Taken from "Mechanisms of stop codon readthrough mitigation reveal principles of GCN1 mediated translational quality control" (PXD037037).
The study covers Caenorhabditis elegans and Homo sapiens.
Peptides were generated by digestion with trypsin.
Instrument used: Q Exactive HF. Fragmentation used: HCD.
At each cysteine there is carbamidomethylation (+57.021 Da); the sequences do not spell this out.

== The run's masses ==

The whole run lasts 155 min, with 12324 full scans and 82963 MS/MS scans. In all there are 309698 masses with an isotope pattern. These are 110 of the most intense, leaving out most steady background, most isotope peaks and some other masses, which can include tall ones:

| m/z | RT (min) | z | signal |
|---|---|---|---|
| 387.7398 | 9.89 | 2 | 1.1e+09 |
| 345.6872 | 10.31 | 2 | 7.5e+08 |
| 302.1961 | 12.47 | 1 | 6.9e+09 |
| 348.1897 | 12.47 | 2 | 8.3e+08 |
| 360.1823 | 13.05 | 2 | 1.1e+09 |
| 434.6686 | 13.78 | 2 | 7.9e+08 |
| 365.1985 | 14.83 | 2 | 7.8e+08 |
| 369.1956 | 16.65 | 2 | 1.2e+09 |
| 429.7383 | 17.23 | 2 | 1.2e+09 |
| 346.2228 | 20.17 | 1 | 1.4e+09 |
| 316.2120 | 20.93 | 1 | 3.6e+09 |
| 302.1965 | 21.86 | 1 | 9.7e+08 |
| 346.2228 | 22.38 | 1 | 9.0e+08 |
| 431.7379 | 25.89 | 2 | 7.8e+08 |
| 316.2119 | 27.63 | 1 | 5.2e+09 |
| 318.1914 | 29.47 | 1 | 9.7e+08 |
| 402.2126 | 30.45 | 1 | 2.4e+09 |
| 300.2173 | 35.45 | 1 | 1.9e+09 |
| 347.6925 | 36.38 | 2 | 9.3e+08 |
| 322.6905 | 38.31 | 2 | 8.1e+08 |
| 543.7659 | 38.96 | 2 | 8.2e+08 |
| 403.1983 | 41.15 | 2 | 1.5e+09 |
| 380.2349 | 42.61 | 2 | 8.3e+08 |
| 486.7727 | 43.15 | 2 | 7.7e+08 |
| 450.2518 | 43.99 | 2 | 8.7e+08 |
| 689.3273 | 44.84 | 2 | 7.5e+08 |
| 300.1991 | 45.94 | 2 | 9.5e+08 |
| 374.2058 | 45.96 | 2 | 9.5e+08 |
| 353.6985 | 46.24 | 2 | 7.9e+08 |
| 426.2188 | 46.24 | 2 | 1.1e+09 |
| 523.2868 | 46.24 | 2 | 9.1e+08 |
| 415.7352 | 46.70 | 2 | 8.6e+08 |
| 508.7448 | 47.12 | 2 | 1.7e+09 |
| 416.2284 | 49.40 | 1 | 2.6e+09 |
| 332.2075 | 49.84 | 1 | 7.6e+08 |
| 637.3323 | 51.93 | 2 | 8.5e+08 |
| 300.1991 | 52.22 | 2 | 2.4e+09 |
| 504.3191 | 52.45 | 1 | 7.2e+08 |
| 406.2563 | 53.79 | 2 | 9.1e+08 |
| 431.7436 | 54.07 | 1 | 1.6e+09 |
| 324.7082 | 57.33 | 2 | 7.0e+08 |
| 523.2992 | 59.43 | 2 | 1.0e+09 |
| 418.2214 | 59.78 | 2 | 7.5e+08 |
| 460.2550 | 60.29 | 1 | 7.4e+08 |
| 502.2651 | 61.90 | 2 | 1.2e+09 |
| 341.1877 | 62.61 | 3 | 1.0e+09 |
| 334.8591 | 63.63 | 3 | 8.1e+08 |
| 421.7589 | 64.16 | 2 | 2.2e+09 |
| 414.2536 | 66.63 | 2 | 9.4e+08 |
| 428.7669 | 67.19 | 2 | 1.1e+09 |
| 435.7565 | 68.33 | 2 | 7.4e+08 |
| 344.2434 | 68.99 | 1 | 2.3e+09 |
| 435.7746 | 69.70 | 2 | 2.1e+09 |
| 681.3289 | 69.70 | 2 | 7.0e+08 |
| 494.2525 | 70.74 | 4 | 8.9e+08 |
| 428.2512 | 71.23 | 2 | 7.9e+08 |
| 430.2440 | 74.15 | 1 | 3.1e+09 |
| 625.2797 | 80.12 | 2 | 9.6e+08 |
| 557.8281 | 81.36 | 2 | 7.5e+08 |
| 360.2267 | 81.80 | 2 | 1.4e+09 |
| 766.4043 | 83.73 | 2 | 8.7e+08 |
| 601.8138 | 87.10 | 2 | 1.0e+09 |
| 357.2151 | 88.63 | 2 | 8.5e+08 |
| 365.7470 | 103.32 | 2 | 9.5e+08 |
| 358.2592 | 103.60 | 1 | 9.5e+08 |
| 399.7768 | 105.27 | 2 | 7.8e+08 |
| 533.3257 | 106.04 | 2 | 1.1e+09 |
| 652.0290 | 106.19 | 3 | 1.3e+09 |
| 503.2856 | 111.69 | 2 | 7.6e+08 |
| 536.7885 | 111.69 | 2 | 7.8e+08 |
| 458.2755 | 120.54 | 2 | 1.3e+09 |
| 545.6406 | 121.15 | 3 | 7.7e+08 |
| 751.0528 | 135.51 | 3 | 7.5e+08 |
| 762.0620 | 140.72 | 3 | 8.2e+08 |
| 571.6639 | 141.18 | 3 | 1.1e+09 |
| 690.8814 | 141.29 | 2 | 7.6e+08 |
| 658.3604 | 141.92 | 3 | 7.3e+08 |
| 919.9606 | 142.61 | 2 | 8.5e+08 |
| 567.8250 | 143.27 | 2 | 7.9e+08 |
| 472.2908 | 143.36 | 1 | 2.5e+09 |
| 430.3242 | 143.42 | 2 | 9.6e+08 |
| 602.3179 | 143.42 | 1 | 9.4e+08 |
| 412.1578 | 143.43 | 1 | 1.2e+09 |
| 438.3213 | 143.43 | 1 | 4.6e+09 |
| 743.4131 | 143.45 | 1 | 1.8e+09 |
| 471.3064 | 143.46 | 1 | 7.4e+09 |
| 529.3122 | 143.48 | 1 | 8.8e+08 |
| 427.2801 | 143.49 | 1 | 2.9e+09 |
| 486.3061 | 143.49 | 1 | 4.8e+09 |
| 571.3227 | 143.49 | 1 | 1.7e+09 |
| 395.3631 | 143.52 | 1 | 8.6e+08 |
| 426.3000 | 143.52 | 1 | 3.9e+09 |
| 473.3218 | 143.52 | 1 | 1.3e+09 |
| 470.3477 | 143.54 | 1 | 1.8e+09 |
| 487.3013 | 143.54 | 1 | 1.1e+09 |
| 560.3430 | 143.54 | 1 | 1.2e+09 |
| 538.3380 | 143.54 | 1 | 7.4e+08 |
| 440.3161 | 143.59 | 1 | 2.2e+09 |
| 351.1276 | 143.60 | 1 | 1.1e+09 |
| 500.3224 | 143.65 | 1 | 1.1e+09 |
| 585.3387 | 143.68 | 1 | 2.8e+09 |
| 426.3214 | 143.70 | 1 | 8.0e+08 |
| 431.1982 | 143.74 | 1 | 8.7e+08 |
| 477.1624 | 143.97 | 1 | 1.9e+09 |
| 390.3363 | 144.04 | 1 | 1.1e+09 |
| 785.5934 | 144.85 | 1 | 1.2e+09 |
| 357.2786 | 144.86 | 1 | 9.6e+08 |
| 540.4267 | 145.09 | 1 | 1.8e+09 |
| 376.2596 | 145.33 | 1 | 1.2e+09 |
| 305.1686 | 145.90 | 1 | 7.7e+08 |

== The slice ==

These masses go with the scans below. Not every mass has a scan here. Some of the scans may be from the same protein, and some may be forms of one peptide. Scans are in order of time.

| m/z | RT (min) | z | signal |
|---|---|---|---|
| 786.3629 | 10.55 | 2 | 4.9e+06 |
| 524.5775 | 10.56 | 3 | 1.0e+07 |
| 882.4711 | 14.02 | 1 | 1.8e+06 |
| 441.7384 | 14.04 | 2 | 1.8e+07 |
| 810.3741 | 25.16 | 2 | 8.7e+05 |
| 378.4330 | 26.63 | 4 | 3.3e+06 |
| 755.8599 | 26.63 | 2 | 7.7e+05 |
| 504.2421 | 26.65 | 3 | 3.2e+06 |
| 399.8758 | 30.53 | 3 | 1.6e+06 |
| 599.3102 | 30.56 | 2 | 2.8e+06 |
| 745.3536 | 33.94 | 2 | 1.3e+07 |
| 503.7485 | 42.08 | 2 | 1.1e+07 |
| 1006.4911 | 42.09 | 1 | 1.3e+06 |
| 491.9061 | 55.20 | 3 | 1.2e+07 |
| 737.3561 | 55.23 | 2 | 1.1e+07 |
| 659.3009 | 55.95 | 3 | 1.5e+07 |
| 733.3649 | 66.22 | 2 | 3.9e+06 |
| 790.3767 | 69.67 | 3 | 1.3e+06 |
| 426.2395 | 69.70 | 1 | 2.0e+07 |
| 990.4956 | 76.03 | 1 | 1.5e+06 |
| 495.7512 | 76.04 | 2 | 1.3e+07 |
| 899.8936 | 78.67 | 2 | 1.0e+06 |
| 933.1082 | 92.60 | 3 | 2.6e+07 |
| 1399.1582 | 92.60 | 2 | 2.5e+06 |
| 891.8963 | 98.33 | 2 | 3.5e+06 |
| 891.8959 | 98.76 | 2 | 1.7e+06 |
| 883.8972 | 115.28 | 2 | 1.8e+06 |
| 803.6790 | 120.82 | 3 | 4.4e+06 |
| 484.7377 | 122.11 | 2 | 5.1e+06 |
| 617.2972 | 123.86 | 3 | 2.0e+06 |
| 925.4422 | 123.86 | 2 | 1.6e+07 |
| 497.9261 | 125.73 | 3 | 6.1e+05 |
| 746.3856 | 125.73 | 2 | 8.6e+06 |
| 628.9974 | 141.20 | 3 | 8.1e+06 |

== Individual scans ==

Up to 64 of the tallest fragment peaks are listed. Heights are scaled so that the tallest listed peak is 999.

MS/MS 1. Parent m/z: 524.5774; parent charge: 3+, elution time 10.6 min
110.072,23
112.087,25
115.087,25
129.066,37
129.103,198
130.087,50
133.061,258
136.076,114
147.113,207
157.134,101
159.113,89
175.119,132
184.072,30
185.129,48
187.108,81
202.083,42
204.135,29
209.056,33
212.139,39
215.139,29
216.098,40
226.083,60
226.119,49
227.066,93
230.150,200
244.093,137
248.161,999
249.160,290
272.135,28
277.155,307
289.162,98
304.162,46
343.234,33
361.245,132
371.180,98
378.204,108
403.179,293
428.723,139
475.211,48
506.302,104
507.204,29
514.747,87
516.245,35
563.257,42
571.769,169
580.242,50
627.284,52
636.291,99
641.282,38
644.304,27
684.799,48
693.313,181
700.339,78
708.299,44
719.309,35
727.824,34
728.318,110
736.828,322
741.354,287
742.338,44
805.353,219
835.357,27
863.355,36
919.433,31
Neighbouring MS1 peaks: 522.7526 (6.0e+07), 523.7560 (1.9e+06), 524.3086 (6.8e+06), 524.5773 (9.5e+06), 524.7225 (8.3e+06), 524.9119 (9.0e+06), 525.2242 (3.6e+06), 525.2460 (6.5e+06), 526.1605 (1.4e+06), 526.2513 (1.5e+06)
Annotation:
736.828,y13^2
693.313,y12^2
571.769,y10^2
428.723,y7^2
175.119,y1
728.318,y13-NH3^2
636.291,y11^2
289.162,y2
159.113,a2
514.747,y9^2
187.108,b2
700.339,y6
627.284,y11-H2O^2
684.799,y12-NH3^2
563.257,y10-NH3^2
727.824,y13-H2O^2
272.135,y2-NH3
112.087,imm R-NH3
Candidates: {"VSNENGDRPQGENR": 0.99}
Protein: Hyaluronan/mRNA-binding protein domain-containing protein (vig-1, H2KYR1)

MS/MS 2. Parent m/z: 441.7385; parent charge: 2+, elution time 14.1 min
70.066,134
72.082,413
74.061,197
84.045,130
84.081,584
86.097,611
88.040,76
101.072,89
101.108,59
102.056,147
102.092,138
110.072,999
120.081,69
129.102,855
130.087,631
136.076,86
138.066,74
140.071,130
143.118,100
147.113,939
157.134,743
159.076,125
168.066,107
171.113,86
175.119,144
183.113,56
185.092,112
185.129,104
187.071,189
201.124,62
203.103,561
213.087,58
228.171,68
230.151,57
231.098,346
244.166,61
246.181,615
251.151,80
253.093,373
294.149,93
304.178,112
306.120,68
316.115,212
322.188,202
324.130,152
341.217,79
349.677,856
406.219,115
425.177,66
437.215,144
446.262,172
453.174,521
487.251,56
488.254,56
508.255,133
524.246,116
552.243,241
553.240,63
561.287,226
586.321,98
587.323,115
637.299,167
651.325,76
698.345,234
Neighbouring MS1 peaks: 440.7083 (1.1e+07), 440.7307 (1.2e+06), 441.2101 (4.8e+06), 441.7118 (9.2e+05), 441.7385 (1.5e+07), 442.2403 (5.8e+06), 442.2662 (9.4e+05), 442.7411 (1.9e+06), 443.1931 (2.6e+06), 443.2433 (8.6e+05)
Annotation:
110.072,imm H
147.113,y1
349.677,y6^2
129.102,y1-H2O
157.134,a2
130.087,y1-NH3
246.181,y2
86.097,imm L/I
84.081,imm K-NH3
453.174,int. HDAE
72.082,imm V
253.093,int. HD
698.345,y6
561.287,y5
316.115,int. DAE
322.188,b3
187.071,int. DA
446.262,y4
637.299,b6
324.130,int. HDA
102.056,imm E
437.215,b4
508.255,b5
84.045,imm E-H2O
159.076,int. DA-CO
406.219,y7^2
304.178,b3-H2O
185.129,b2
251.151,int. LH
88.040,imm D
228.171,y2-H2O
101.108,imm K
Candidates: {"ALHDAEVK": 0.99}
Protein: Heat shock protein hsp-6 (hsp-6, P11141)

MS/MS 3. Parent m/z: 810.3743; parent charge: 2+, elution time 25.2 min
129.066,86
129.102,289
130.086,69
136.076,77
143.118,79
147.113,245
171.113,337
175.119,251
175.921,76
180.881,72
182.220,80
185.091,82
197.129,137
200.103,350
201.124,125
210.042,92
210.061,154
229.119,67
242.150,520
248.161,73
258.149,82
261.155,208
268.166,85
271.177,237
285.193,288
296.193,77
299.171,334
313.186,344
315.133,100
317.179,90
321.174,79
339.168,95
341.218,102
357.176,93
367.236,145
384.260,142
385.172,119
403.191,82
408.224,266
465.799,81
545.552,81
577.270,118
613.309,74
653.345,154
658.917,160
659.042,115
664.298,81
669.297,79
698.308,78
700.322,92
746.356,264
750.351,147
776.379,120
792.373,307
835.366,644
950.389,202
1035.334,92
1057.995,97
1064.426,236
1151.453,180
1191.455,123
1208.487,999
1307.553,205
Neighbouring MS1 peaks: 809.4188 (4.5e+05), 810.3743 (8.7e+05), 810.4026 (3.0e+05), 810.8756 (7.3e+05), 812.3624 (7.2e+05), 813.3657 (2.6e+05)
Annotation:
1208.487,y12
835.366,y8
242.150,b3
200.103,int. GAA
313.186,b4
171.113,b2
299.171,int. GAAV
285.193,a4
175.119,y1
1064.426,y10
1307.553,y13
950.389,y9
1151.453,y11
1191.455,y12-NH3
577.270,y5
664.298,y6
143.118,a2
Candidates: {"IGAAVGSNN[Deamidated]GNSSSNNR": 0.99}
Protein: RRM domain-containing protein (sup-46, Q9XVS2)

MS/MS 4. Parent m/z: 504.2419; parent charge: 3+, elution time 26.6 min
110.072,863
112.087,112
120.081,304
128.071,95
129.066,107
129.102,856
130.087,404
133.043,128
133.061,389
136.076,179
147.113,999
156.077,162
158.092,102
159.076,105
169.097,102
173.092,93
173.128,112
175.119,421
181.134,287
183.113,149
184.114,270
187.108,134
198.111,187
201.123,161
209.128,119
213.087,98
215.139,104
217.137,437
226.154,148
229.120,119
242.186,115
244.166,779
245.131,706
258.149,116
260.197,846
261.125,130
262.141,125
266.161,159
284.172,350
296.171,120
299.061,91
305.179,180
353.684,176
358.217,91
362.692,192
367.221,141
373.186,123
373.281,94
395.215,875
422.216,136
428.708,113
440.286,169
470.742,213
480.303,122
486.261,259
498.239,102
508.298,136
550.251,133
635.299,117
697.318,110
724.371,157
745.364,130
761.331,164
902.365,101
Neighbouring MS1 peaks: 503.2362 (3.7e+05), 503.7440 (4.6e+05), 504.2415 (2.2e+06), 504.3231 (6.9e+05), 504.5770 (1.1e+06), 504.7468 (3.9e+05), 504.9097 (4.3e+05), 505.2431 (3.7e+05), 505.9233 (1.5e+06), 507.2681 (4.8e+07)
Annotation:
147.113,y1
395.215,b3
110.072,imm H
129.102,y1-H2O
130.087,y1-NH3
284.172,y2
362.692,b6^2
198.111,b3^2
305.179,b5^2
353.684,b6-H2O^2
266.161,y2-H2O
724.371,b6
367.221,a3
508.298,b4
133.043,imm C(cam)
480.303,a4
296.171,b5-H2O^2
112.087,imm R-NH3
498.239,precursor-H2O^3
902.365,y7
Candidates: {"RTHLTDCLDDHK": 0.99}
Protein: Uncharacterized protein C44B7.5 (C44B7.5, Q18594)

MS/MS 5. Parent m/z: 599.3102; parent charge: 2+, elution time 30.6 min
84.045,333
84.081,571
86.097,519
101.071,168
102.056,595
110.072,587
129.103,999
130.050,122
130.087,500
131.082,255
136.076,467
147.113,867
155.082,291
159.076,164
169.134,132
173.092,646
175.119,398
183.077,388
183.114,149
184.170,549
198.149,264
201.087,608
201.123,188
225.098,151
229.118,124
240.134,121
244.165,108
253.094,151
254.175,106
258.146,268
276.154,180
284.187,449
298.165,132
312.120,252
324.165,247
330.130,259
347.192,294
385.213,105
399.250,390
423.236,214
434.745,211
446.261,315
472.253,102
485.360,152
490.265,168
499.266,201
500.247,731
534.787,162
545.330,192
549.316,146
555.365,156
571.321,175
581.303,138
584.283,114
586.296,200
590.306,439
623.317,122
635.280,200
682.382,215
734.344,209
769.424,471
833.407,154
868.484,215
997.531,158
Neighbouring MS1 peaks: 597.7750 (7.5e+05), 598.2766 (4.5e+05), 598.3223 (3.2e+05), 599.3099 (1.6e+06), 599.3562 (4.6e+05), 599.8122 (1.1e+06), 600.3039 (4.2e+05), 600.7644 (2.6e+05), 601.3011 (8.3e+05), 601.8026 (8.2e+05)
Annotation:
129.103,y1-H2O
147.113,y1
173.092,a2
201.087,b2
102.056,a1
110.072,imm H
84.081,imm K-NH3
130.087,y1-NH3
769.424,y7
590.306,precursor-H2O^2
183.077,b2-H2O
84.045,imm E-H2O
446.261,y4
347.192,y3
258.146,y2-H2O
330.130,b3
312.120,b3-H2O
324.165,int. VSH
682.382,y6
868.484,y8
423.236,int. VSHV
434.745,y8^2
734.344,b7-H2O
499.266,y9^2
635.280,b6-H2O
545.330,y5
201.123,int. EV-CO
276.154,y2
490.265,y9-H2O^2
534.787,y10^2
997.531,y9
833.407,b8-H2O
225.098,int. SH
229.118,int. EV
385.213,y7^2
Candidates: {"EAEVSHVVAEK": 0.99}
Protein: Major facilitator superfamily associated domain-containing protein (mfsd-6, Q95Y88)

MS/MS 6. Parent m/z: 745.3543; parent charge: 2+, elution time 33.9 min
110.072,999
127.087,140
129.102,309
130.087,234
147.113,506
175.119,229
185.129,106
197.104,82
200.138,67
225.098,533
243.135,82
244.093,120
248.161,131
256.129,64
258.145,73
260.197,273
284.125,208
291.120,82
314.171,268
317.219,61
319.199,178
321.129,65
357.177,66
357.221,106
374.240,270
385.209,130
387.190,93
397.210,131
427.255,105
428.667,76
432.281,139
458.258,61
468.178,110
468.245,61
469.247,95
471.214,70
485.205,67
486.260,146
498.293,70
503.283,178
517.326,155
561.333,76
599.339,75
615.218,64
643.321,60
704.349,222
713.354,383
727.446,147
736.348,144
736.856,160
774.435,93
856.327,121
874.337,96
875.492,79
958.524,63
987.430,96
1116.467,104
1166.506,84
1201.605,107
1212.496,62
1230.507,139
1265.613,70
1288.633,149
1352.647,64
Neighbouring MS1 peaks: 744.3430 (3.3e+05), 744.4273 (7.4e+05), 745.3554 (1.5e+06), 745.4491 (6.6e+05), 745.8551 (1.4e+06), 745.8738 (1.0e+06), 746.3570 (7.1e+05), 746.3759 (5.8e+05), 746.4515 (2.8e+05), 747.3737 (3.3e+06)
Annotation:
110.072,imm H
225.098,b2
147.113,y1
713.354,precursor-CH4SO^2
129.102,y1-H2O
260.197,y2
374.240,y3
130.087,y1-NH3
503.283,y4
736.856,precursor-H2O^2 iso1
1288.633,y12-CH4SO
486.260,y4-NH3
736.348,precursor-H2O^2
1230.507,b11
856.327,b8-H2O
244.093,int. NE
468.178,b4
1201.605,y11-CH4SO
1116.467,b10
987.430,b9
874.337,b8
774.435,y7
1166.506,b11-CH4SO
197.104,a2
243.135,int. IE
875.492,y8
428.667,b8-H2O^2
599.339,y5-NH3
1265.613,y11
485.205,b9-H2O^2
357.177,int. IEN
321.129,b3-H2O
615.218,b5
1352.647,y12
958.524,y9-CH4SO
1212.496,b11-H2O
Candidates: {"HSNEM[Oxidation]TGTIENIK": 0.99}
Protein: Uncharacterized protein C44B7.5 (C44B7.5, Q18594)

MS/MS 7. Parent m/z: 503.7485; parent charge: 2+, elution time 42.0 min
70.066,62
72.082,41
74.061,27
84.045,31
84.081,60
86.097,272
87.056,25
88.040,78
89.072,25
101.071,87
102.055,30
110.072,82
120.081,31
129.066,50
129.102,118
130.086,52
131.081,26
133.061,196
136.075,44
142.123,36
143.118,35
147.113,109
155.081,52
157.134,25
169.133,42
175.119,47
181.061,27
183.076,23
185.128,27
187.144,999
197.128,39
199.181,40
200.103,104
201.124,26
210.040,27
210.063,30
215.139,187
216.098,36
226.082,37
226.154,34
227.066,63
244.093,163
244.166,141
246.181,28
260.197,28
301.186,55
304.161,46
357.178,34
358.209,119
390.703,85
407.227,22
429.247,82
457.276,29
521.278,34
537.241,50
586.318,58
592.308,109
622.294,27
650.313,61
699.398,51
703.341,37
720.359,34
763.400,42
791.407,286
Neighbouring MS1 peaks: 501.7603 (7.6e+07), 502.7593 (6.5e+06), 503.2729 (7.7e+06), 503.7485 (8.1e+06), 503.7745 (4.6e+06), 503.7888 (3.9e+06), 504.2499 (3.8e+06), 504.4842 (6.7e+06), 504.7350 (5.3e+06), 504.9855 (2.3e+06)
Annotation:
86.097,imm L/I
244.093,b2
129.102,y1-H2O
147.113,y1
101.071,imm Q
88.040,a1
227.066,b2-NH3
650.313,y5
84.081,imm K-NH3
586.318,y5-CH4SO
130.086,y1-NH3
763.400,y6
226.082,b2-H2O
216.098,a2
521.278,y4
357.178,b3
84.045,imm E-H2O
102.055,imm E
457.276,y4-CH4SO
260.197,y2
87.056,imm N
407.227,y3
Candidates: {"DQIENM[Oxidation]IK": 0.99}
Protein: Heat shock protein hsp-6 (hsp-6, P11141)

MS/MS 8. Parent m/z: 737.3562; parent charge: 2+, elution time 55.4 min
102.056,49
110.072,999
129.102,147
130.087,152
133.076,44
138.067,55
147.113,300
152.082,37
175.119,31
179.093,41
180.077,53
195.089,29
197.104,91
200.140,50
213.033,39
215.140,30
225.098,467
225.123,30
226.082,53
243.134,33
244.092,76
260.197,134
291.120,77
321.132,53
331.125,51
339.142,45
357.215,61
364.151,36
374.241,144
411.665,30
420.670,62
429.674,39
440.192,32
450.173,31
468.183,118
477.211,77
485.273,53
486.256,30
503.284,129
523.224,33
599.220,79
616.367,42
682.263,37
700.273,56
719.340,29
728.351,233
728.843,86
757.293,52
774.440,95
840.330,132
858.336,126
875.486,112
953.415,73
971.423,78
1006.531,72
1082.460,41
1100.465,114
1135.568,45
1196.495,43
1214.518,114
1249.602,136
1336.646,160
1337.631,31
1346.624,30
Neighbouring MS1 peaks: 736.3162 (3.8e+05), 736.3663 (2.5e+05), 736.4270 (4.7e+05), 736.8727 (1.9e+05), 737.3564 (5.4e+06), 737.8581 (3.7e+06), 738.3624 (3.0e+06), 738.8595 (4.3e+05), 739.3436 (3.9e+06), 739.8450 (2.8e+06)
Compared with scan 6, this peptide measures about 16.00 Da lighter. The peaks in common include scan 6's b2, b4, y1, y2, y3, y4, y7 and y8. Moved by the same mass: that scan's b5 to 599.220, b8 to 858.336, b9 to 971.423, b10 to 1100.465, b11 to 1214.518.
Annotation:
110.072,imm H
225.098,b2
147.113,y1
728.351,precursor-H2O^2
1336.646,y12
130.087,y1-NH3
129.102,y1-H2O
374.241,y3
1249.602,y11
260.197,y2
840.330,b8-H2O
503.284,y4
858.336,b8
468.183,b4
1214.518,b11
1100.465,b10
875.486,y8
774.440,y7
197.104,a2
728.843,precursor-NH3^2
599.220,b5
971.423,b9
477.211,b9-H2O^2
244.092,int. NE
953.415,b9-H2O
1006.531,y9
420.670,b8-H2O^2
357.215,y3-NH3
700.273,b6
485.273,y4-H2O
321.132,b3-H2O
226.082,int. NE-H2O
757.293,b7
331.125,int. SNE
102.056,imm E
1135.568,y10
339.142,b3
1196.495,b11-H2O
616.367,y5
1082.460,b10-H2O
429.674,b8^2
682.263,b6-H2O
243.134,int. IE
440.192,a4
450.173,b4-H2O
225.123,int. IE-H2O
486.256,y4-NH3
215.140,int. TI
Candidates: {"HSNEMTGTIENIK": 0.99}
Protein: Uncharacterized protein C44B7.5 (C44B7.5, Q18594)

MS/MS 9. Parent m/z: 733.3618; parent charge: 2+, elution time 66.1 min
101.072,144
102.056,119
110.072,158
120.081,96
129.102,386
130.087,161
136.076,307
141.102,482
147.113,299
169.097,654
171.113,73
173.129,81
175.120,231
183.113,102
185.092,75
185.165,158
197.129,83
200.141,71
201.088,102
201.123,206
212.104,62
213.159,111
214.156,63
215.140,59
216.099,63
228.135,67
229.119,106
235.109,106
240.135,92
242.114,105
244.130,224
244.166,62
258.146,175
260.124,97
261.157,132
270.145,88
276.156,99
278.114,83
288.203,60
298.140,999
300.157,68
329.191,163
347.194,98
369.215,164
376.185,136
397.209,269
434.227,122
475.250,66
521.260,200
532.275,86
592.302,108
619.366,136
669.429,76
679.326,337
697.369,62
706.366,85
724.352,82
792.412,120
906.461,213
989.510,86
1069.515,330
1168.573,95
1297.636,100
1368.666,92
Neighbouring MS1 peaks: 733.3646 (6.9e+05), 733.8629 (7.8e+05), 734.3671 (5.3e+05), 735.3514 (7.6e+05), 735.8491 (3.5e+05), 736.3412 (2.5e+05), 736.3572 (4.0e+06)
Annotation:
298.140,b3
169.097,b2
141.102,a2
129.102,y1-H2O
679.326,y7
1069.515,y10
136.076,imm Y
147.113,y1
397.209,b4
906.461,y9
201.123,int. IS
521.260,y5
258.146,y2-H2O
369.215,a4
130.087,y1-NH3
434.227,y4
792.412,y8
102.056,imm E
592.302,y6
229.119,int. EV
183.113,int. IS-H2O
201.088,int. AE
1297.636,y12
276.156,y2
347.194,y3
1168.573,y11
1368.666,y13
270.145,a3
278.114,int. YN
724.352,precursor-H2O^2
173.129,int. IS-CO
200.141,int. NI-CO
300.157,int. AEV
228.135,int. NI
Candidates: {"PAEVYNISASSAEK": 0.99}
Protein: NAD(P)-binding domain-containing protein (rml-5, Q95XM5)

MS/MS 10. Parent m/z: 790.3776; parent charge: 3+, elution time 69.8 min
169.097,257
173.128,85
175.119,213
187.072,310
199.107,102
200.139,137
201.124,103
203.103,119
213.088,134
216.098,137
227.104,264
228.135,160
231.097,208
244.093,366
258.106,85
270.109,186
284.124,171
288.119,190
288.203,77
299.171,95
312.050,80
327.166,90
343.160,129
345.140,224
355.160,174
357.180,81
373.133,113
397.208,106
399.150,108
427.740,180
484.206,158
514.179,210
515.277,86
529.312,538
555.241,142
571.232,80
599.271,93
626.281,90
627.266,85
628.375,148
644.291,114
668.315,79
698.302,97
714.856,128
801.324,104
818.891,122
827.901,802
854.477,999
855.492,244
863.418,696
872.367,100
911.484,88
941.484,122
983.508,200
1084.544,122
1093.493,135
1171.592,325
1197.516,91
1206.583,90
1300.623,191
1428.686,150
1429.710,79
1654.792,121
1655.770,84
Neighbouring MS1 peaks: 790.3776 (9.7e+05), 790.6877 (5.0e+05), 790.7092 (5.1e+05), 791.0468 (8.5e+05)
Annotation:
854.477,y7
827.901,y15^2
863.418,y16^2
529.312,y4
244.093,int. EN
1171.592,y10
187.072,b2
227.104,int. PE
169.097,int. AP
345.140,int. TEN
514.179,b5-NH3
231.097,int. ET
983.508,y8
1300.623,y11
288.119,b3
270.109,b3-H2O
427.740,y7^2
355.160,int. APEG
284.124,int. PEG
228.135,int. NI
484.206,int. PEGAE
1428.686,y13
628.375,y5
216.098,int. EN-CO
200.139,int. NI-CO
213.088,int. ET-H2O
714.856,y13^2
1084.544,y9
818.891,y15-H2O^2
1654.792,y15
203.103,int. ET-CO
644.291,b6
399.150,b4-H2O
199.107,int. PE-CO
698.302,b7-NH3
299.171,int. NIA
626.281,b6-H2O
627.266,b6-NH3
258.106,int. EGA
357.180,int. ENI
571.232,int. PEGAES
Candidates: {"GETENIAPEGAESTEPEVPREK": 0.99}
Protein: Hyaluronan/mRNA-binding protein domain-containing protein (vig-1, H2KYR1)

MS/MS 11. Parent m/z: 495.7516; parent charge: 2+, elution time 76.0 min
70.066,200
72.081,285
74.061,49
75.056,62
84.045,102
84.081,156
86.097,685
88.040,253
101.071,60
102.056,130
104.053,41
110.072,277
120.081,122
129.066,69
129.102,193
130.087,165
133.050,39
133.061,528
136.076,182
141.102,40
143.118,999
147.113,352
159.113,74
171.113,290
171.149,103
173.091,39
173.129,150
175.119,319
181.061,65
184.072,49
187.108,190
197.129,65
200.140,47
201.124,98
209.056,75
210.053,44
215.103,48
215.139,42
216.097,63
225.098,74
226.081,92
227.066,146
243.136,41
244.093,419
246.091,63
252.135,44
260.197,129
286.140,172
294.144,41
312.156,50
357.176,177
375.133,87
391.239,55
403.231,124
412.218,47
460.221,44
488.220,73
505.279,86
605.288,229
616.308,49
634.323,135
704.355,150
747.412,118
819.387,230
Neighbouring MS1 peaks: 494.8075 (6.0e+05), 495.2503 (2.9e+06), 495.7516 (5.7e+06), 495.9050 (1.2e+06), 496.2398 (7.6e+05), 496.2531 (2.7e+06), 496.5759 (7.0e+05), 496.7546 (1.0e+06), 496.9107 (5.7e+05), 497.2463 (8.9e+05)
Relative to scan 7, this peptide measures about 15.99 Da lighter. The peaks in common include that scan's b2, b3, y1 and y2. Moved by the same mass: scan 7's y3 to 391.239, y4 to 505.279, y5 to 634.323, y6 to 747.412.
Annotation:
86.097,imm L/I
244.093,b2
147.113,y1
88.040,a1
129.102,y1-H2O
357.176,b3
130.087,y1-NH3
84.081,imm K-NH3
227.066,b2-NH3
634.323,y5
102.056,imm E
260.197,y2
747.412,y6
84.045,imm E-H2O
226.081,b2-H2O
375.133,int. ENM
505.279,y4
488.220,int. IENM
216.097,a2
101.071,imm Q
391.239,y3
616.308,y5-H2O
104.053,imm M
Candidates: {"DQIENMIK": 0.99}
Protein: Heat shock protein hsp-6 (hsp-6, P11141)

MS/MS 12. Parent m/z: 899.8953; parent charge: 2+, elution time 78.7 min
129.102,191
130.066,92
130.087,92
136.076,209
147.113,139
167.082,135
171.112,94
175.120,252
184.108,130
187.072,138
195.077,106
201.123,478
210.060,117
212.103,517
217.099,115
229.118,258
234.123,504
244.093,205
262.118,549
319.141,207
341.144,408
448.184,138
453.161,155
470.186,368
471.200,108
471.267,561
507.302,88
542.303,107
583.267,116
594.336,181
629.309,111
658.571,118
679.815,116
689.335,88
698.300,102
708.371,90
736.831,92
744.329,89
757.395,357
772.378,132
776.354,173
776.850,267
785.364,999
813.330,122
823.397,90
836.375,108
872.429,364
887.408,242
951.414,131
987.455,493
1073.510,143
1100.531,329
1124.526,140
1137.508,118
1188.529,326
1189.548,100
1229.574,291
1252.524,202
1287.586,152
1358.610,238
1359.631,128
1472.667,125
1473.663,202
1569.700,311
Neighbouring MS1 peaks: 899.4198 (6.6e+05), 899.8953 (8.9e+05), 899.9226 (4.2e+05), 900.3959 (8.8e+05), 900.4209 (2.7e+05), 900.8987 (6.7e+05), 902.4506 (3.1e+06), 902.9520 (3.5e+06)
Annotation:
471.267,y5
262.118,b2
234.123,a2
1188.529,y12-CH4SO
175.120,y1
887.408,y9-CH4SO
319.141,b3
1252.524,y12
1473.663,y15-CH4SO
1073.510,y11-CH4SO
448.184,b4
772.378,y8-CH4SO
951.414,y9
1137.508,y11
836.375,y8
542.303,y6
689.335,y7
Candidates: {"NFGEVDSVDM[Oxidation]M[Oxidation]APGAAR": 0.99}
Protein: RRM domain-containing protein (sup-46, Q9XVS2)
Probably mixed in: VEPNEEIDDYSGFRK [z=2] - y1 147.113, b2 229.118, y4 507.302, y5 594.336, b6 698.300, y6 757.395, y7 872.429, y8 987.455, y9 1100.531, y10 1229.574, y12 1472.667

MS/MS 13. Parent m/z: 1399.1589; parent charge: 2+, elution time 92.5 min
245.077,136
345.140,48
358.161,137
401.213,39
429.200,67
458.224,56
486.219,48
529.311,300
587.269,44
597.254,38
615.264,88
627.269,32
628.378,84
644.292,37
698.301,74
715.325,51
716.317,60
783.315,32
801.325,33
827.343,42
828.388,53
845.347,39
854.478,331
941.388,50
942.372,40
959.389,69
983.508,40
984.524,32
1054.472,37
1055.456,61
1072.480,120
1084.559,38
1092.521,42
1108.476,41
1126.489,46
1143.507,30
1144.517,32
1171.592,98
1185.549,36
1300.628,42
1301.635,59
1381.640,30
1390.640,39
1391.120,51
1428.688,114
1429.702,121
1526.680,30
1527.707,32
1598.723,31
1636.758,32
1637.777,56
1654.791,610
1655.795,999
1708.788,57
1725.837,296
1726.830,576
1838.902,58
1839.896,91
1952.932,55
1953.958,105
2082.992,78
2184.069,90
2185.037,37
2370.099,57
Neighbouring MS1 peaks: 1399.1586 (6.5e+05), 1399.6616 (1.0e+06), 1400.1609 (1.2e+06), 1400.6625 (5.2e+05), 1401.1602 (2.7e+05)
Against scan 10, this peptide measures about 428.19 Da heavier. Recurring here: scan 10's y5, y7, y8, y9, y10, y11, y13 and y15. Shifted by that mass: that scan's b2 to 615.264 (b6 here), b3 to 716.317 (b7 here), b6 to 1072.480 (b10 here).
Annotation:
1655.795,y15 iso1
1654.791,y15
1726.830,y16 iso1
854.478,y7
529.311,y4
1725.837,y16
358.161,b3
245.077,b2
1429.702,y13 iso1
1072.480,b10
1428.688,y13
1171.592,y10
1839.896,y17 iso1
615.264,b6
628.378,y5
698.301,b7-H2O
959.389,b9
429.200,b4
1055.456,b10-NH3
716.317,b7
1301.635,y11 iso1
1838.902,y17
1708.788,y16-NH3
458.224,a5
1637.777,y15-NH3
1952.932,y18
941.388,b9-H2O
345.140,int. TEN
486.219,b5
1126.489,b11-NH3
587.269,a6
1300.628,y11
827.343,b8-H2O
942.372,b9-NH3
983.508,y8
1390.640,precursor-NH3^2
845.347,b8
1084.559,y9
597.254,b6-H2O
1054.472,b10-H2O
1144.517,b11 iso1
1636.758,y15-H2O
1143.507,b11
Candidates: {"DELAGETENIAPEGAESTEPEVPREK": 0.99}
Protein: Hyaluronan/mRNA-binding protein domain-containing protein (vig-1, H2KYR1)

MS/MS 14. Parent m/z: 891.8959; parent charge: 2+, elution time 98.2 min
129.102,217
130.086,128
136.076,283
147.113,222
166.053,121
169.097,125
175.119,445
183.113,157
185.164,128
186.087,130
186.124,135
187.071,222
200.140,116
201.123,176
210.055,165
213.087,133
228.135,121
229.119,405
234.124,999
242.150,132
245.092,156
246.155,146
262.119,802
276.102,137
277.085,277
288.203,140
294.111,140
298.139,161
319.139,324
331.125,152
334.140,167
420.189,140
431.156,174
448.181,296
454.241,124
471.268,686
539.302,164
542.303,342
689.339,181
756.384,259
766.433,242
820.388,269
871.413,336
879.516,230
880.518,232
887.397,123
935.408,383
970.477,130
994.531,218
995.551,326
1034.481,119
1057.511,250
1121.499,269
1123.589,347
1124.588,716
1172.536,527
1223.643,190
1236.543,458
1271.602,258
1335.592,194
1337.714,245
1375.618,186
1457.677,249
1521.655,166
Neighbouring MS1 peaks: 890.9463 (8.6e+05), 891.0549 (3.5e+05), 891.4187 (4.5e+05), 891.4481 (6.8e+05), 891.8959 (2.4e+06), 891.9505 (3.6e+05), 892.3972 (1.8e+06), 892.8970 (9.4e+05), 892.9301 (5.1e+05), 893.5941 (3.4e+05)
Against scan 12, the neutral mass is about 16.00 Da lighter. Recurring here: scan 12's b2, b3, b4, y1, y5, y6 and y7. Moved by the same mass: that scan's y8 to 820.388, y9 to 935.408, y11 to 1121.499, y12 to 1236.543.
Annotation:
234.124,a2
262.119,b2
471.268,y5
1172.536,y12-CH4SO
1236.543,y12
175.119,y1
935.408,y9
542.303,y6
871.413,y9-CH4SO
319.139,b3
448.181,b4
820.388,y8
1121.499,y11
756.384,y8-CH4SO
1271.602,y13-CH4SO
1057.511,y11-CH4SO
187.071,int. GE
1335.592,y13
689.339,y7
431.156,b4-NH3
334.140,int. FGE
1521.655,y15
245.092,b2-NH3
246.155,y2
420.189,a4
970.477,y10-CH4SO
169.097,int. AP
454.241,y5-NH3
1034.481,y10
Candidates: {"NFGEVDSVDMM[Oxidation]APGAAR": 0.95, "NFGEVDSVDM[Oxidation]MAPGAAR": 0.05}
Too few site-determining ions to place the modification firmly.
Protein: RRM domain-containing protein (sup-46, Q9XVS2)
Probably mixed in: IDSENVEDINLNHLR [z=2] - b2 229.119, y2 288.203, y4 539.302, y6 766.433, y7 879.516, y9 1123.589

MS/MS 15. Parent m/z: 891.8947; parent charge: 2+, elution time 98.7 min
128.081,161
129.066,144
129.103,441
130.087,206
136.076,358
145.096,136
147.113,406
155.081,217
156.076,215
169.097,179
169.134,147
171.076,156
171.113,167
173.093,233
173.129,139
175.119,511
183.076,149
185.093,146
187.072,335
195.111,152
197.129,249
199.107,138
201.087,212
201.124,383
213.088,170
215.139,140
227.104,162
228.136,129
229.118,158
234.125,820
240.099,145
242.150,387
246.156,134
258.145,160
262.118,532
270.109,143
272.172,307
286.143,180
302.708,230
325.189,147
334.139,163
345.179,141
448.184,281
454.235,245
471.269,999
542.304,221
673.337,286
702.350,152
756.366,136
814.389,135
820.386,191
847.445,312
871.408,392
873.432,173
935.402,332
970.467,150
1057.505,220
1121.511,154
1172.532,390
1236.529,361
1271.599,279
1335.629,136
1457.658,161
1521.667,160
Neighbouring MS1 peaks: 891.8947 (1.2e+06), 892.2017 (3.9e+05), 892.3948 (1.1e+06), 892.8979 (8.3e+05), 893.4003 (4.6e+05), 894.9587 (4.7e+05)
Same precursor as scan 14 and at about the same time. A modification may sit on another residue here, which would move the fragments between the two sites. The peaks in common include scan 14's y2, y5, y6, y8, y9, y11, y12 and y15.
Annotation:
471.269,y5
234.125,a2
262.118,b2
175.119,y1
871.408,y9-CH4SO
1172.532,y12-CH4SO
1236.529,y12
935.402,y9
673.337,y7
448.184,b4
1271.599,y13-CH4SO
454.235,y5-NH3
542.304,y6
1057.505,y11-CH4SO
820.386,y8
334.139,int. FGE
1521.667,y15
1121.511,y11
1335.629,y13
246.156,y2
Candidates: {"NFGEVDSVDM[Oxidation]MAPGAAR": 0.90, "NFGEVDSVDMM[Oxidation]APGAAR": 0.10}
Too few site-determining ions to place the modification firmly.
Protein: RRM domain-containing protein (sup-46, Q9XVS2)

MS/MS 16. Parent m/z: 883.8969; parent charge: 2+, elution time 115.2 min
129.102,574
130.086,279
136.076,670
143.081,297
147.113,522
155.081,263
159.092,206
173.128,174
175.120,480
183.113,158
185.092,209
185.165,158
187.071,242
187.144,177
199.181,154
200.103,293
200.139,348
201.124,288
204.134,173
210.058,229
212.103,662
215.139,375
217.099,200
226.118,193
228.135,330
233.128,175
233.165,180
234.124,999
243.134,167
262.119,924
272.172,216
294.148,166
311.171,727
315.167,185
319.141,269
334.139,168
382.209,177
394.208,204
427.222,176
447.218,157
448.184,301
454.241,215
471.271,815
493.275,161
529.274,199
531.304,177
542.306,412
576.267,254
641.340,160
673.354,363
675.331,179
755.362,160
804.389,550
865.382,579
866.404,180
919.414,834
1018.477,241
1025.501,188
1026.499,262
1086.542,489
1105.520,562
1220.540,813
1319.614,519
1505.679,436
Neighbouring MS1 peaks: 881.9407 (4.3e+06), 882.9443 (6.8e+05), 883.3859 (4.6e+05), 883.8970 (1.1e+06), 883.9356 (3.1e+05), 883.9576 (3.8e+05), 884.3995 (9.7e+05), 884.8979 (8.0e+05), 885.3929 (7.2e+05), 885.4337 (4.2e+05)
Against scan 15, the neutral mass is about 16.00 Da lighter. Recurring here: that scan's b2, b4, y1, y5 and y6. Shifted by that mass: scan 15's y8 to 804.389, y9 to 919.414, y11 to 1105.520, y12 to 1220.540, y13 to 1319.614.
Annotation:
234.124,a2
262.119,b2
919.414,y9
471.271,y5
1220.540,y12
1105.520,y11
804.389,y8
1319.614,y13
175.120,y1
1505.679,y15
542.306,y6
673.354,y7
448.184,b4
143.081,int. AA
200.103,int. GAA
319.141,b3
155.081,int. PG
187.071,int. GE
1018.477,y10
454.241,y5-NH3
226.118,int. APG
334.139,int. FGE
Candidates: {"NFGEVDSVDMMAPGAAR": 0.99}
Protein: RRM domain-containing protein (sup-46, Q9XVS2)

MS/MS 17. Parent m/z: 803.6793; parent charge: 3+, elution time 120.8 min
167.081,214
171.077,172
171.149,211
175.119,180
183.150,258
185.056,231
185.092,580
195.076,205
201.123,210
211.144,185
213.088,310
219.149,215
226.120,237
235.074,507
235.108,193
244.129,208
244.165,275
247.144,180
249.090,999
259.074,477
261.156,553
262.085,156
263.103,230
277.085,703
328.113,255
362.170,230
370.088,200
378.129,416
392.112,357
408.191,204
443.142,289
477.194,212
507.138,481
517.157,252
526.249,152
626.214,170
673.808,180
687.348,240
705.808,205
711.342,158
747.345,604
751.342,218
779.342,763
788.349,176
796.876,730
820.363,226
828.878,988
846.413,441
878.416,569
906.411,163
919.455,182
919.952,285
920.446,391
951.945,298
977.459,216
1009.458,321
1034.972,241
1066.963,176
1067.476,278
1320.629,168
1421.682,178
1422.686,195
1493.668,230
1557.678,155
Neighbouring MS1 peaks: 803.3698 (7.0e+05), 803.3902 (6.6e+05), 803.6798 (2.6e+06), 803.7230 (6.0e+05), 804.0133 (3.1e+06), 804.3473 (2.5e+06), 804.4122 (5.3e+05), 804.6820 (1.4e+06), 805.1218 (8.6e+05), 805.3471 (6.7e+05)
Annotation:
249.090,a2
828.878,y14^2
779.342,y13^2
796.876,y14-CH4SO^2
277.085,b2
747.345,y13-CH4SO^2
878.416,y15^2
261.156,y2
507.138,b4
259.074,b2-H2O
846.413,y15-CH4SO^2
378.129,int. DDF
920.446,y16-CH4SO^2 iso1
392.112,b3
1009.458,y17^2
213.088,b2-CH4SO
951.945,y16^2
443.142,b4-CH4SO
919.952,y16-CH4SO^2
328.113,b3-CH4SO
1034.972,y18-CH4SO^2
362.170,int. DFV
820.363,y14-NH3^2
751.342,y7
977.459,y17-CH4SO^2
477.194,int. DDFV
244.129,y2-NH3
705.808,y12^2
408.191,y3
673.808,y12-CH4SO^2
1066.963,y18^2
788.349,b7-CH4SO
1557.678,y13
Candidates: {"M[Oxidation]EDDFVVFCIRDDAGTNM[Oxidation]NK": 0.99}
Protein: Uncharacterized protein C44B7.5 (C44B7.5, Q18594)

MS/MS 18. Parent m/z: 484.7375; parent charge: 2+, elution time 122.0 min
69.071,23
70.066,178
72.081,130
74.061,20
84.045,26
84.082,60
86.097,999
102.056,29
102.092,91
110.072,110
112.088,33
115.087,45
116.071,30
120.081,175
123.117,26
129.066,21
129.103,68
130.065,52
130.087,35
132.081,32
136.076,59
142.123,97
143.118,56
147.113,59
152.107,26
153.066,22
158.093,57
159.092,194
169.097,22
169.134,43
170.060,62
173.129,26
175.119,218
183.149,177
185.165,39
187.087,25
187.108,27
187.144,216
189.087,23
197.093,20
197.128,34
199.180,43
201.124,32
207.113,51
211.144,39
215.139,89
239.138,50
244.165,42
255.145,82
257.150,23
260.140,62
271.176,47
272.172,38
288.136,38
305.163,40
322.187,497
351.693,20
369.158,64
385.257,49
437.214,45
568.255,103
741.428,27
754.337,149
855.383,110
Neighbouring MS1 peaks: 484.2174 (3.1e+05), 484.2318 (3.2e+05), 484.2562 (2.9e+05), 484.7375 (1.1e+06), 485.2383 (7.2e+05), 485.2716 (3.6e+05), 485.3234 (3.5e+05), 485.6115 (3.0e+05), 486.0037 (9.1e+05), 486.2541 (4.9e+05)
Annotation:
86.097,imm L/I
322.187,y2
175.119,y1
187.144,a2
159.092,imm W
120.081,imm F
754.337,y5
855.383,y6
568.255,y4
215.139,b2
369.158,y5-NH3^2
260.140,int. TW-CO
158.093,y1-NH3
437.214,y3
305.163,y2-NH3
288.136,int. TW
197.128,b2-H2O
112.088,imm R-NH3
74.061,imm T
Candidates: {"ITWMDFR": 0.99}
Protein: RRM domain-containing protein (sup-46, Q9XVS2)

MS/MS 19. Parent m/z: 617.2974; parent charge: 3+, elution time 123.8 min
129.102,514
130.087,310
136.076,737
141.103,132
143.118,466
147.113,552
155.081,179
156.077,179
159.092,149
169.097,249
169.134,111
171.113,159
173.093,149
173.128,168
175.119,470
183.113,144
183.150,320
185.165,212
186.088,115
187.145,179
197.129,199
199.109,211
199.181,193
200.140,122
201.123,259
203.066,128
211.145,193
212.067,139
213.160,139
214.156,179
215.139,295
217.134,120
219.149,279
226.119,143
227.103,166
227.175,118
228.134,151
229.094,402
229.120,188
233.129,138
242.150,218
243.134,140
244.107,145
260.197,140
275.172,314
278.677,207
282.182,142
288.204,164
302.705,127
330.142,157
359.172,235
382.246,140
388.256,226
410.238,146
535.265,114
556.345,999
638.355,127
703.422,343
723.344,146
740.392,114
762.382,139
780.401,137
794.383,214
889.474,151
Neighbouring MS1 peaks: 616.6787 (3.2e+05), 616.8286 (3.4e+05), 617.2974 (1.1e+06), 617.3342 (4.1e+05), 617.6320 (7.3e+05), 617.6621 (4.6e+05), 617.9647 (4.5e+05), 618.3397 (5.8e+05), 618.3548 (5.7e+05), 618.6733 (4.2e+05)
Annotation:
556.345,y6
147.113,y1
129.102,y1-H2O
229.094,b2
703.422,y7
275.172,y3
130.087,y1-NH3
201.123,y2-NH3
359.172,int. PFN
388.256,y4
242.150,int. ALG
278.677,y6^2
330.142,b3
889.474,y9
410.238,int. PALGA
282.182,int. PAL
212.067,b2-NH3
200.140,y2-H2O
Candidates: {"NNTPFNASDDAFPALGAK": 0.90}
Protein: Hyaluronan/mRNA-binding protein domain-containing protein (vig-1, H2KYR1)

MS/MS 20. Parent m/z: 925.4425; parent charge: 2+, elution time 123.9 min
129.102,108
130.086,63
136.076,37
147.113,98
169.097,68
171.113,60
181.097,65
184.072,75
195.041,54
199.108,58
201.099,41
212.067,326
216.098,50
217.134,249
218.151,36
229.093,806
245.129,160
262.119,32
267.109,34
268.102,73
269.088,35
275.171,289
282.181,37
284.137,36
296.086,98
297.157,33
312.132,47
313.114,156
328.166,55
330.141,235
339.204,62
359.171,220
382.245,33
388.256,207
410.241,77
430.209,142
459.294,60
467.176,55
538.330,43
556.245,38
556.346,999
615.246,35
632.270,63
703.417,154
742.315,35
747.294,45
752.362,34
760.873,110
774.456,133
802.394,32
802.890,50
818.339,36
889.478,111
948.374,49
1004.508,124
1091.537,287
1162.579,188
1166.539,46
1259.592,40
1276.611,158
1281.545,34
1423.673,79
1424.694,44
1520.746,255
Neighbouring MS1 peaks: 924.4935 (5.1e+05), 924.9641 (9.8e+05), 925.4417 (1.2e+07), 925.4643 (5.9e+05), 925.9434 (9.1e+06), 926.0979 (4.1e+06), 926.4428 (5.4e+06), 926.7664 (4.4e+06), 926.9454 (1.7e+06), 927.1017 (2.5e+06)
The same neutral mass as scan 19, at another charge and at about the same time. Shared peaks include scan 19's b2, b3, y1, y3, y4, y6, y7 and y9.
Annotation:
556.346,y6
229.093,b2
212.067,b2-NH3
275.171,y3
1091.537,y11
1520.746,y15
217.134,int. PF-CO
330.141,b3
359.171,int. PFN
388.256,y4
1162.579,y12
245.129,int. PF
1276.611,y13
313.114,b3-NH3
703.417,y7
430.209,int. PFNA
774.456,y8
1004.508,y10
889.478,y9
760.873,y15^2
129.102,y1-H2O
147.113,y1
1423.673,y14
410.241,int. PALGA
169.097,int. PA
181.097,int. TP-H2O
130.086,y1-NH3
632.270,int. PFNASD
339.204,int. PALG
171.113,int. LG
459.294,y5
199.108,int. TP
216.098,int. NT
802.890,y16-NH3^2
312.132,b3-H2O
201.099,a2
1259.592,y13-NH3
556.245,b5-H2O
282.181,int. PAL
218.151,y2
742.315,b7-NH3
752.362,y15-NH3^2
802.394,y16-H2O^2
262.119,int. FN
Candidates: {"NNTPFNASDDAFPALGAK": 0.99}
Protein: Hyaluronan/mRNA-binding protein domain-containing protein (vig-1, H2KYR1)

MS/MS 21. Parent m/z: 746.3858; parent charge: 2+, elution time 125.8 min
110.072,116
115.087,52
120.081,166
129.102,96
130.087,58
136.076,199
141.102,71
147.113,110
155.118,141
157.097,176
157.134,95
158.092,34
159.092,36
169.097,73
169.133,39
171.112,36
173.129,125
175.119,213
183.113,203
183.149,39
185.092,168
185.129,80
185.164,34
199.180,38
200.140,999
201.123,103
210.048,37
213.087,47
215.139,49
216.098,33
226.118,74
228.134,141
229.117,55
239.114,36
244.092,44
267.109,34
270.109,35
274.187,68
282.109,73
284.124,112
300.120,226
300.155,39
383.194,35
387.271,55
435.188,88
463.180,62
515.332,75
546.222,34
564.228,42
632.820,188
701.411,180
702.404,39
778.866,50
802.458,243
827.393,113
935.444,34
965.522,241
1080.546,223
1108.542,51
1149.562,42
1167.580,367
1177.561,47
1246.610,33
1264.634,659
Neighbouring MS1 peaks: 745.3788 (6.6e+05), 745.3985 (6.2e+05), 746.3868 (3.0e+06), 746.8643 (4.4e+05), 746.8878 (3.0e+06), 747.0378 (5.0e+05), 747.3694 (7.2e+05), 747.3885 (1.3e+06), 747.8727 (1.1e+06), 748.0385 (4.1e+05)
Annotation:
200.140,a2
1264.634,y10
1167.580,y9
802.458,y6
965.522,y7
300.120,int. PSD
1080.546,y8
175.119,y1
136.076,imm Y
632.820,y10^2
701.411,y5
157.097,int. PS-CO
185.092,int. PS
228.134,b2
515.332,y4
282.109,int. PSD-H2O
274.187,y2
463.180,int. PSDY
387.271,y3
1149.562,y9-H2O
564.228,int. PSDYT
159.092,imm W
158.092,y1-NH3
Candidates: {"NLPSDYTWQIVR": 0.99}
Protein: RRM domain-containing protein (sup-46, Q9XVS2)

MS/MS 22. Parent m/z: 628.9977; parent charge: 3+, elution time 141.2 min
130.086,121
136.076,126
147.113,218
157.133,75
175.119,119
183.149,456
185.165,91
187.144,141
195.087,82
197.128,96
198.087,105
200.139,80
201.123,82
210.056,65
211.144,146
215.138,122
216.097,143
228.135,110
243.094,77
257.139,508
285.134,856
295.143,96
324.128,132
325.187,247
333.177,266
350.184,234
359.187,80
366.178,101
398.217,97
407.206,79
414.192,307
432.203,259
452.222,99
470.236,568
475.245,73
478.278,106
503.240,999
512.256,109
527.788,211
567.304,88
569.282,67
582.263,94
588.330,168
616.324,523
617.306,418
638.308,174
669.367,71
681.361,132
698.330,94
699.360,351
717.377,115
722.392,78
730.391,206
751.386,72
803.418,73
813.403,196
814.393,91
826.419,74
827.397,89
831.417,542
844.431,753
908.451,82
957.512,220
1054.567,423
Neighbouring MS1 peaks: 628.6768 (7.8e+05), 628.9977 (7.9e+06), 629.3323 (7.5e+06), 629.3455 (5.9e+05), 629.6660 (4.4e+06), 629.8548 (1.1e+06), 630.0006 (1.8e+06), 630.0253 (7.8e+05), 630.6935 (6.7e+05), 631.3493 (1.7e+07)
Annotation:
503.240,b4
285.134,b2
844.431,y7
470.236,y4
831.417,b7
616.324,b5
257.139,a2
183.149,int. PL-CO
1054.567,y9
617.306,y5
699.360,b6-H2O
414.192,b3-H2O
333.177,y3
432.203,b3
325.187,int. NPL
350.184,b6-H2O^2
957.512,y8
147.113,y1
527.788,y9^2
730.391,y6
813.403,b7-H2O
588.330,a5
211.144,int. PL
216.097,int. TN
187.144,int. IT-CO
324.128,int. HGE
215.138,int. IT
130.086,y1-NH3
717.377,b6
228.135,int. LN
198.087,int. TN-H2O
366.178,int. FFA
452.222,y4-H2O
398.217,int. LFH
197.128,int. IT-H2O
295.143,int. FF
814.393,b7-NH3
827.397,y7-NH3
195.087,int. HG
200.139,int. LN-CO
359.187,b6^2
407.206,b7-H2O^2
826.419,y7-H2O
475.245,a4
803.418,a7
Candidates: {"HFFAITNPLNLFHGEK": 0.99}
Protein: Sidoreflexin (sfxn-1.5, Q22161)

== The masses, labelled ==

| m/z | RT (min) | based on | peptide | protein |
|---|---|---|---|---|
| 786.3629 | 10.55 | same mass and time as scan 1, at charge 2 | VSNENGDRPQGENR | vig-1 |
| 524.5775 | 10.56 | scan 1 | VSNENGDRPQGENR | vig-1 |
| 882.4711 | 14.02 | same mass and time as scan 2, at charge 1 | ALHDAEVK | hsp-6 |
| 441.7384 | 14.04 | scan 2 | ALHDAEVK | hsp-6 |
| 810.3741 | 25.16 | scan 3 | IGAAVGSNN[Deamidated]GNSSSNNR | sup-46 |
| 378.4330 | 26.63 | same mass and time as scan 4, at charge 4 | RTHLTDCLDDHK | C44B7.5 |
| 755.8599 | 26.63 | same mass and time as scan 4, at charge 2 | RTHLTDCLDDHK | C44B7.5 |
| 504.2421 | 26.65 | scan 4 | RTHLTDCLDDHK | C44B7.5 |
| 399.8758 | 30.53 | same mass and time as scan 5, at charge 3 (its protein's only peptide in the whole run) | EAEVSHVVAEK | mfsd-6 (rests on one peptide) |
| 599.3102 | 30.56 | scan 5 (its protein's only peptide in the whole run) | EAEVSHVVAEK | mfsd-6 (rests on one peptide) |
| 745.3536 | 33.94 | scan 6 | HSNEM[Oxidation]TGTIENIK | C44B7.5 |
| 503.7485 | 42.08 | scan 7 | DQIENM[Oxidation]IK | hsp-6 |
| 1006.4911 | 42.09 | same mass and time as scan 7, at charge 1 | DQIENM[Oxidation]IK | hsp-6 |
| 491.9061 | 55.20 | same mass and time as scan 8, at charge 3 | HSNEMTGTIENIK | C44B7.5 |
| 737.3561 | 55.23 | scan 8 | HSNEMTGTIENIK | C44B7.5 |
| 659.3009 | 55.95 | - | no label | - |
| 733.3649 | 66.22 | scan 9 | PAEVYNISASSAEK | rml-5 |
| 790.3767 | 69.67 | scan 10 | GETENIAPEGAESTEPEVPREK | vig-1 |
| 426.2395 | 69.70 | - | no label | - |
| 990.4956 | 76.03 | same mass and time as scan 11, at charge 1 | DQIENMIK | hsp-6 |
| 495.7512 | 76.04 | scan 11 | DQIENMIK | hsp-6 |
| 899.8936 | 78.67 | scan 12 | NFGEVDSVDM[Oxidation]M[Oxidation]APGAAR | sup-46 |
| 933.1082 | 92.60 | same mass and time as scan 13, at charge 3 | DELAGETENIAPEGAESTEPEVPREK | vig-1 |
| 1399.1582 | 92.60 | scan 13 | DELAGETENIAPEGAESTEPEVPREK | vig-1 |
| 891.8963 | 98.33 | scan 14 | NFGEVDSVDMM[Oxidation]APGAAR (site uncertain) | sup-46 |
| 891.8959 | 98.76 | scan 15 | NFGEVDSVDM[Oxidation]MAPGAAR (site uncertain) | sup-46 |
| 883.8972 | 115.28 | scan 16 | NFGEVDSVDMMAPGAAR | sup-46 |
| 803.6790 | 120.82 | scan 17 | M[Oxidation]EDDFVVFCIRDDAGTNM[Oxidation]NK | C44B7.5 |
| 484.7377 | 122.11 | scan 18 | ITWMDFR | sup-46 |
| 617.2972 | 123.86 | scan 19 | NNTPFNASDDAFPALGAK | vig-1 |
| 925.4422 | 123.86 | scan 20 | NNTPFNASDDAFPALGAK | vig-1 |
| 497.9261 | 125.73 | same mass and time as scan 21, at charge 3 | NLPSDYTWQIVR | sup-46 |
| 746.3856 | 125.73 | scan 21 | NLPSDYTWQIVR | sup-46 |
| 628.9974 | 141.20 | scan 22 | HFFAITNPLNLFHGEK | sfxn-1.5 |

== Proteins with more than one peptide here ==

- Scans 1, 10, 13, 19 and 20: 4 peptides of Hyaluronan/mRNA-binding protein domain-containing protein (vig-1, H2KYR1). These scans cover residues 91-104, 210-235 and 361-378 of its 378 residues.
- Scans 2, 7 and 11: 2 peptides of Heat shock protein hsp-6 (hsp-6, P11141). These scans cover residues 348-355 and 535-542 of its 657 residues.
- Scans 3, 12, 14, 15, 16, 18 and 21: 4 peptides of RRM domain-containing protein (sup-46, Q9XVS2). These scans cover residues 29-45, 214-220, 391-402 and 407-423 of its 454 residues.
- Scans 4, 6, 8 and 17: 3 peptides of Uncharacterized protein C44B7.5 (C44B7.5, Q18594). These scans cover residues 25-36, 88-107 and 120-132 of its 236 residues.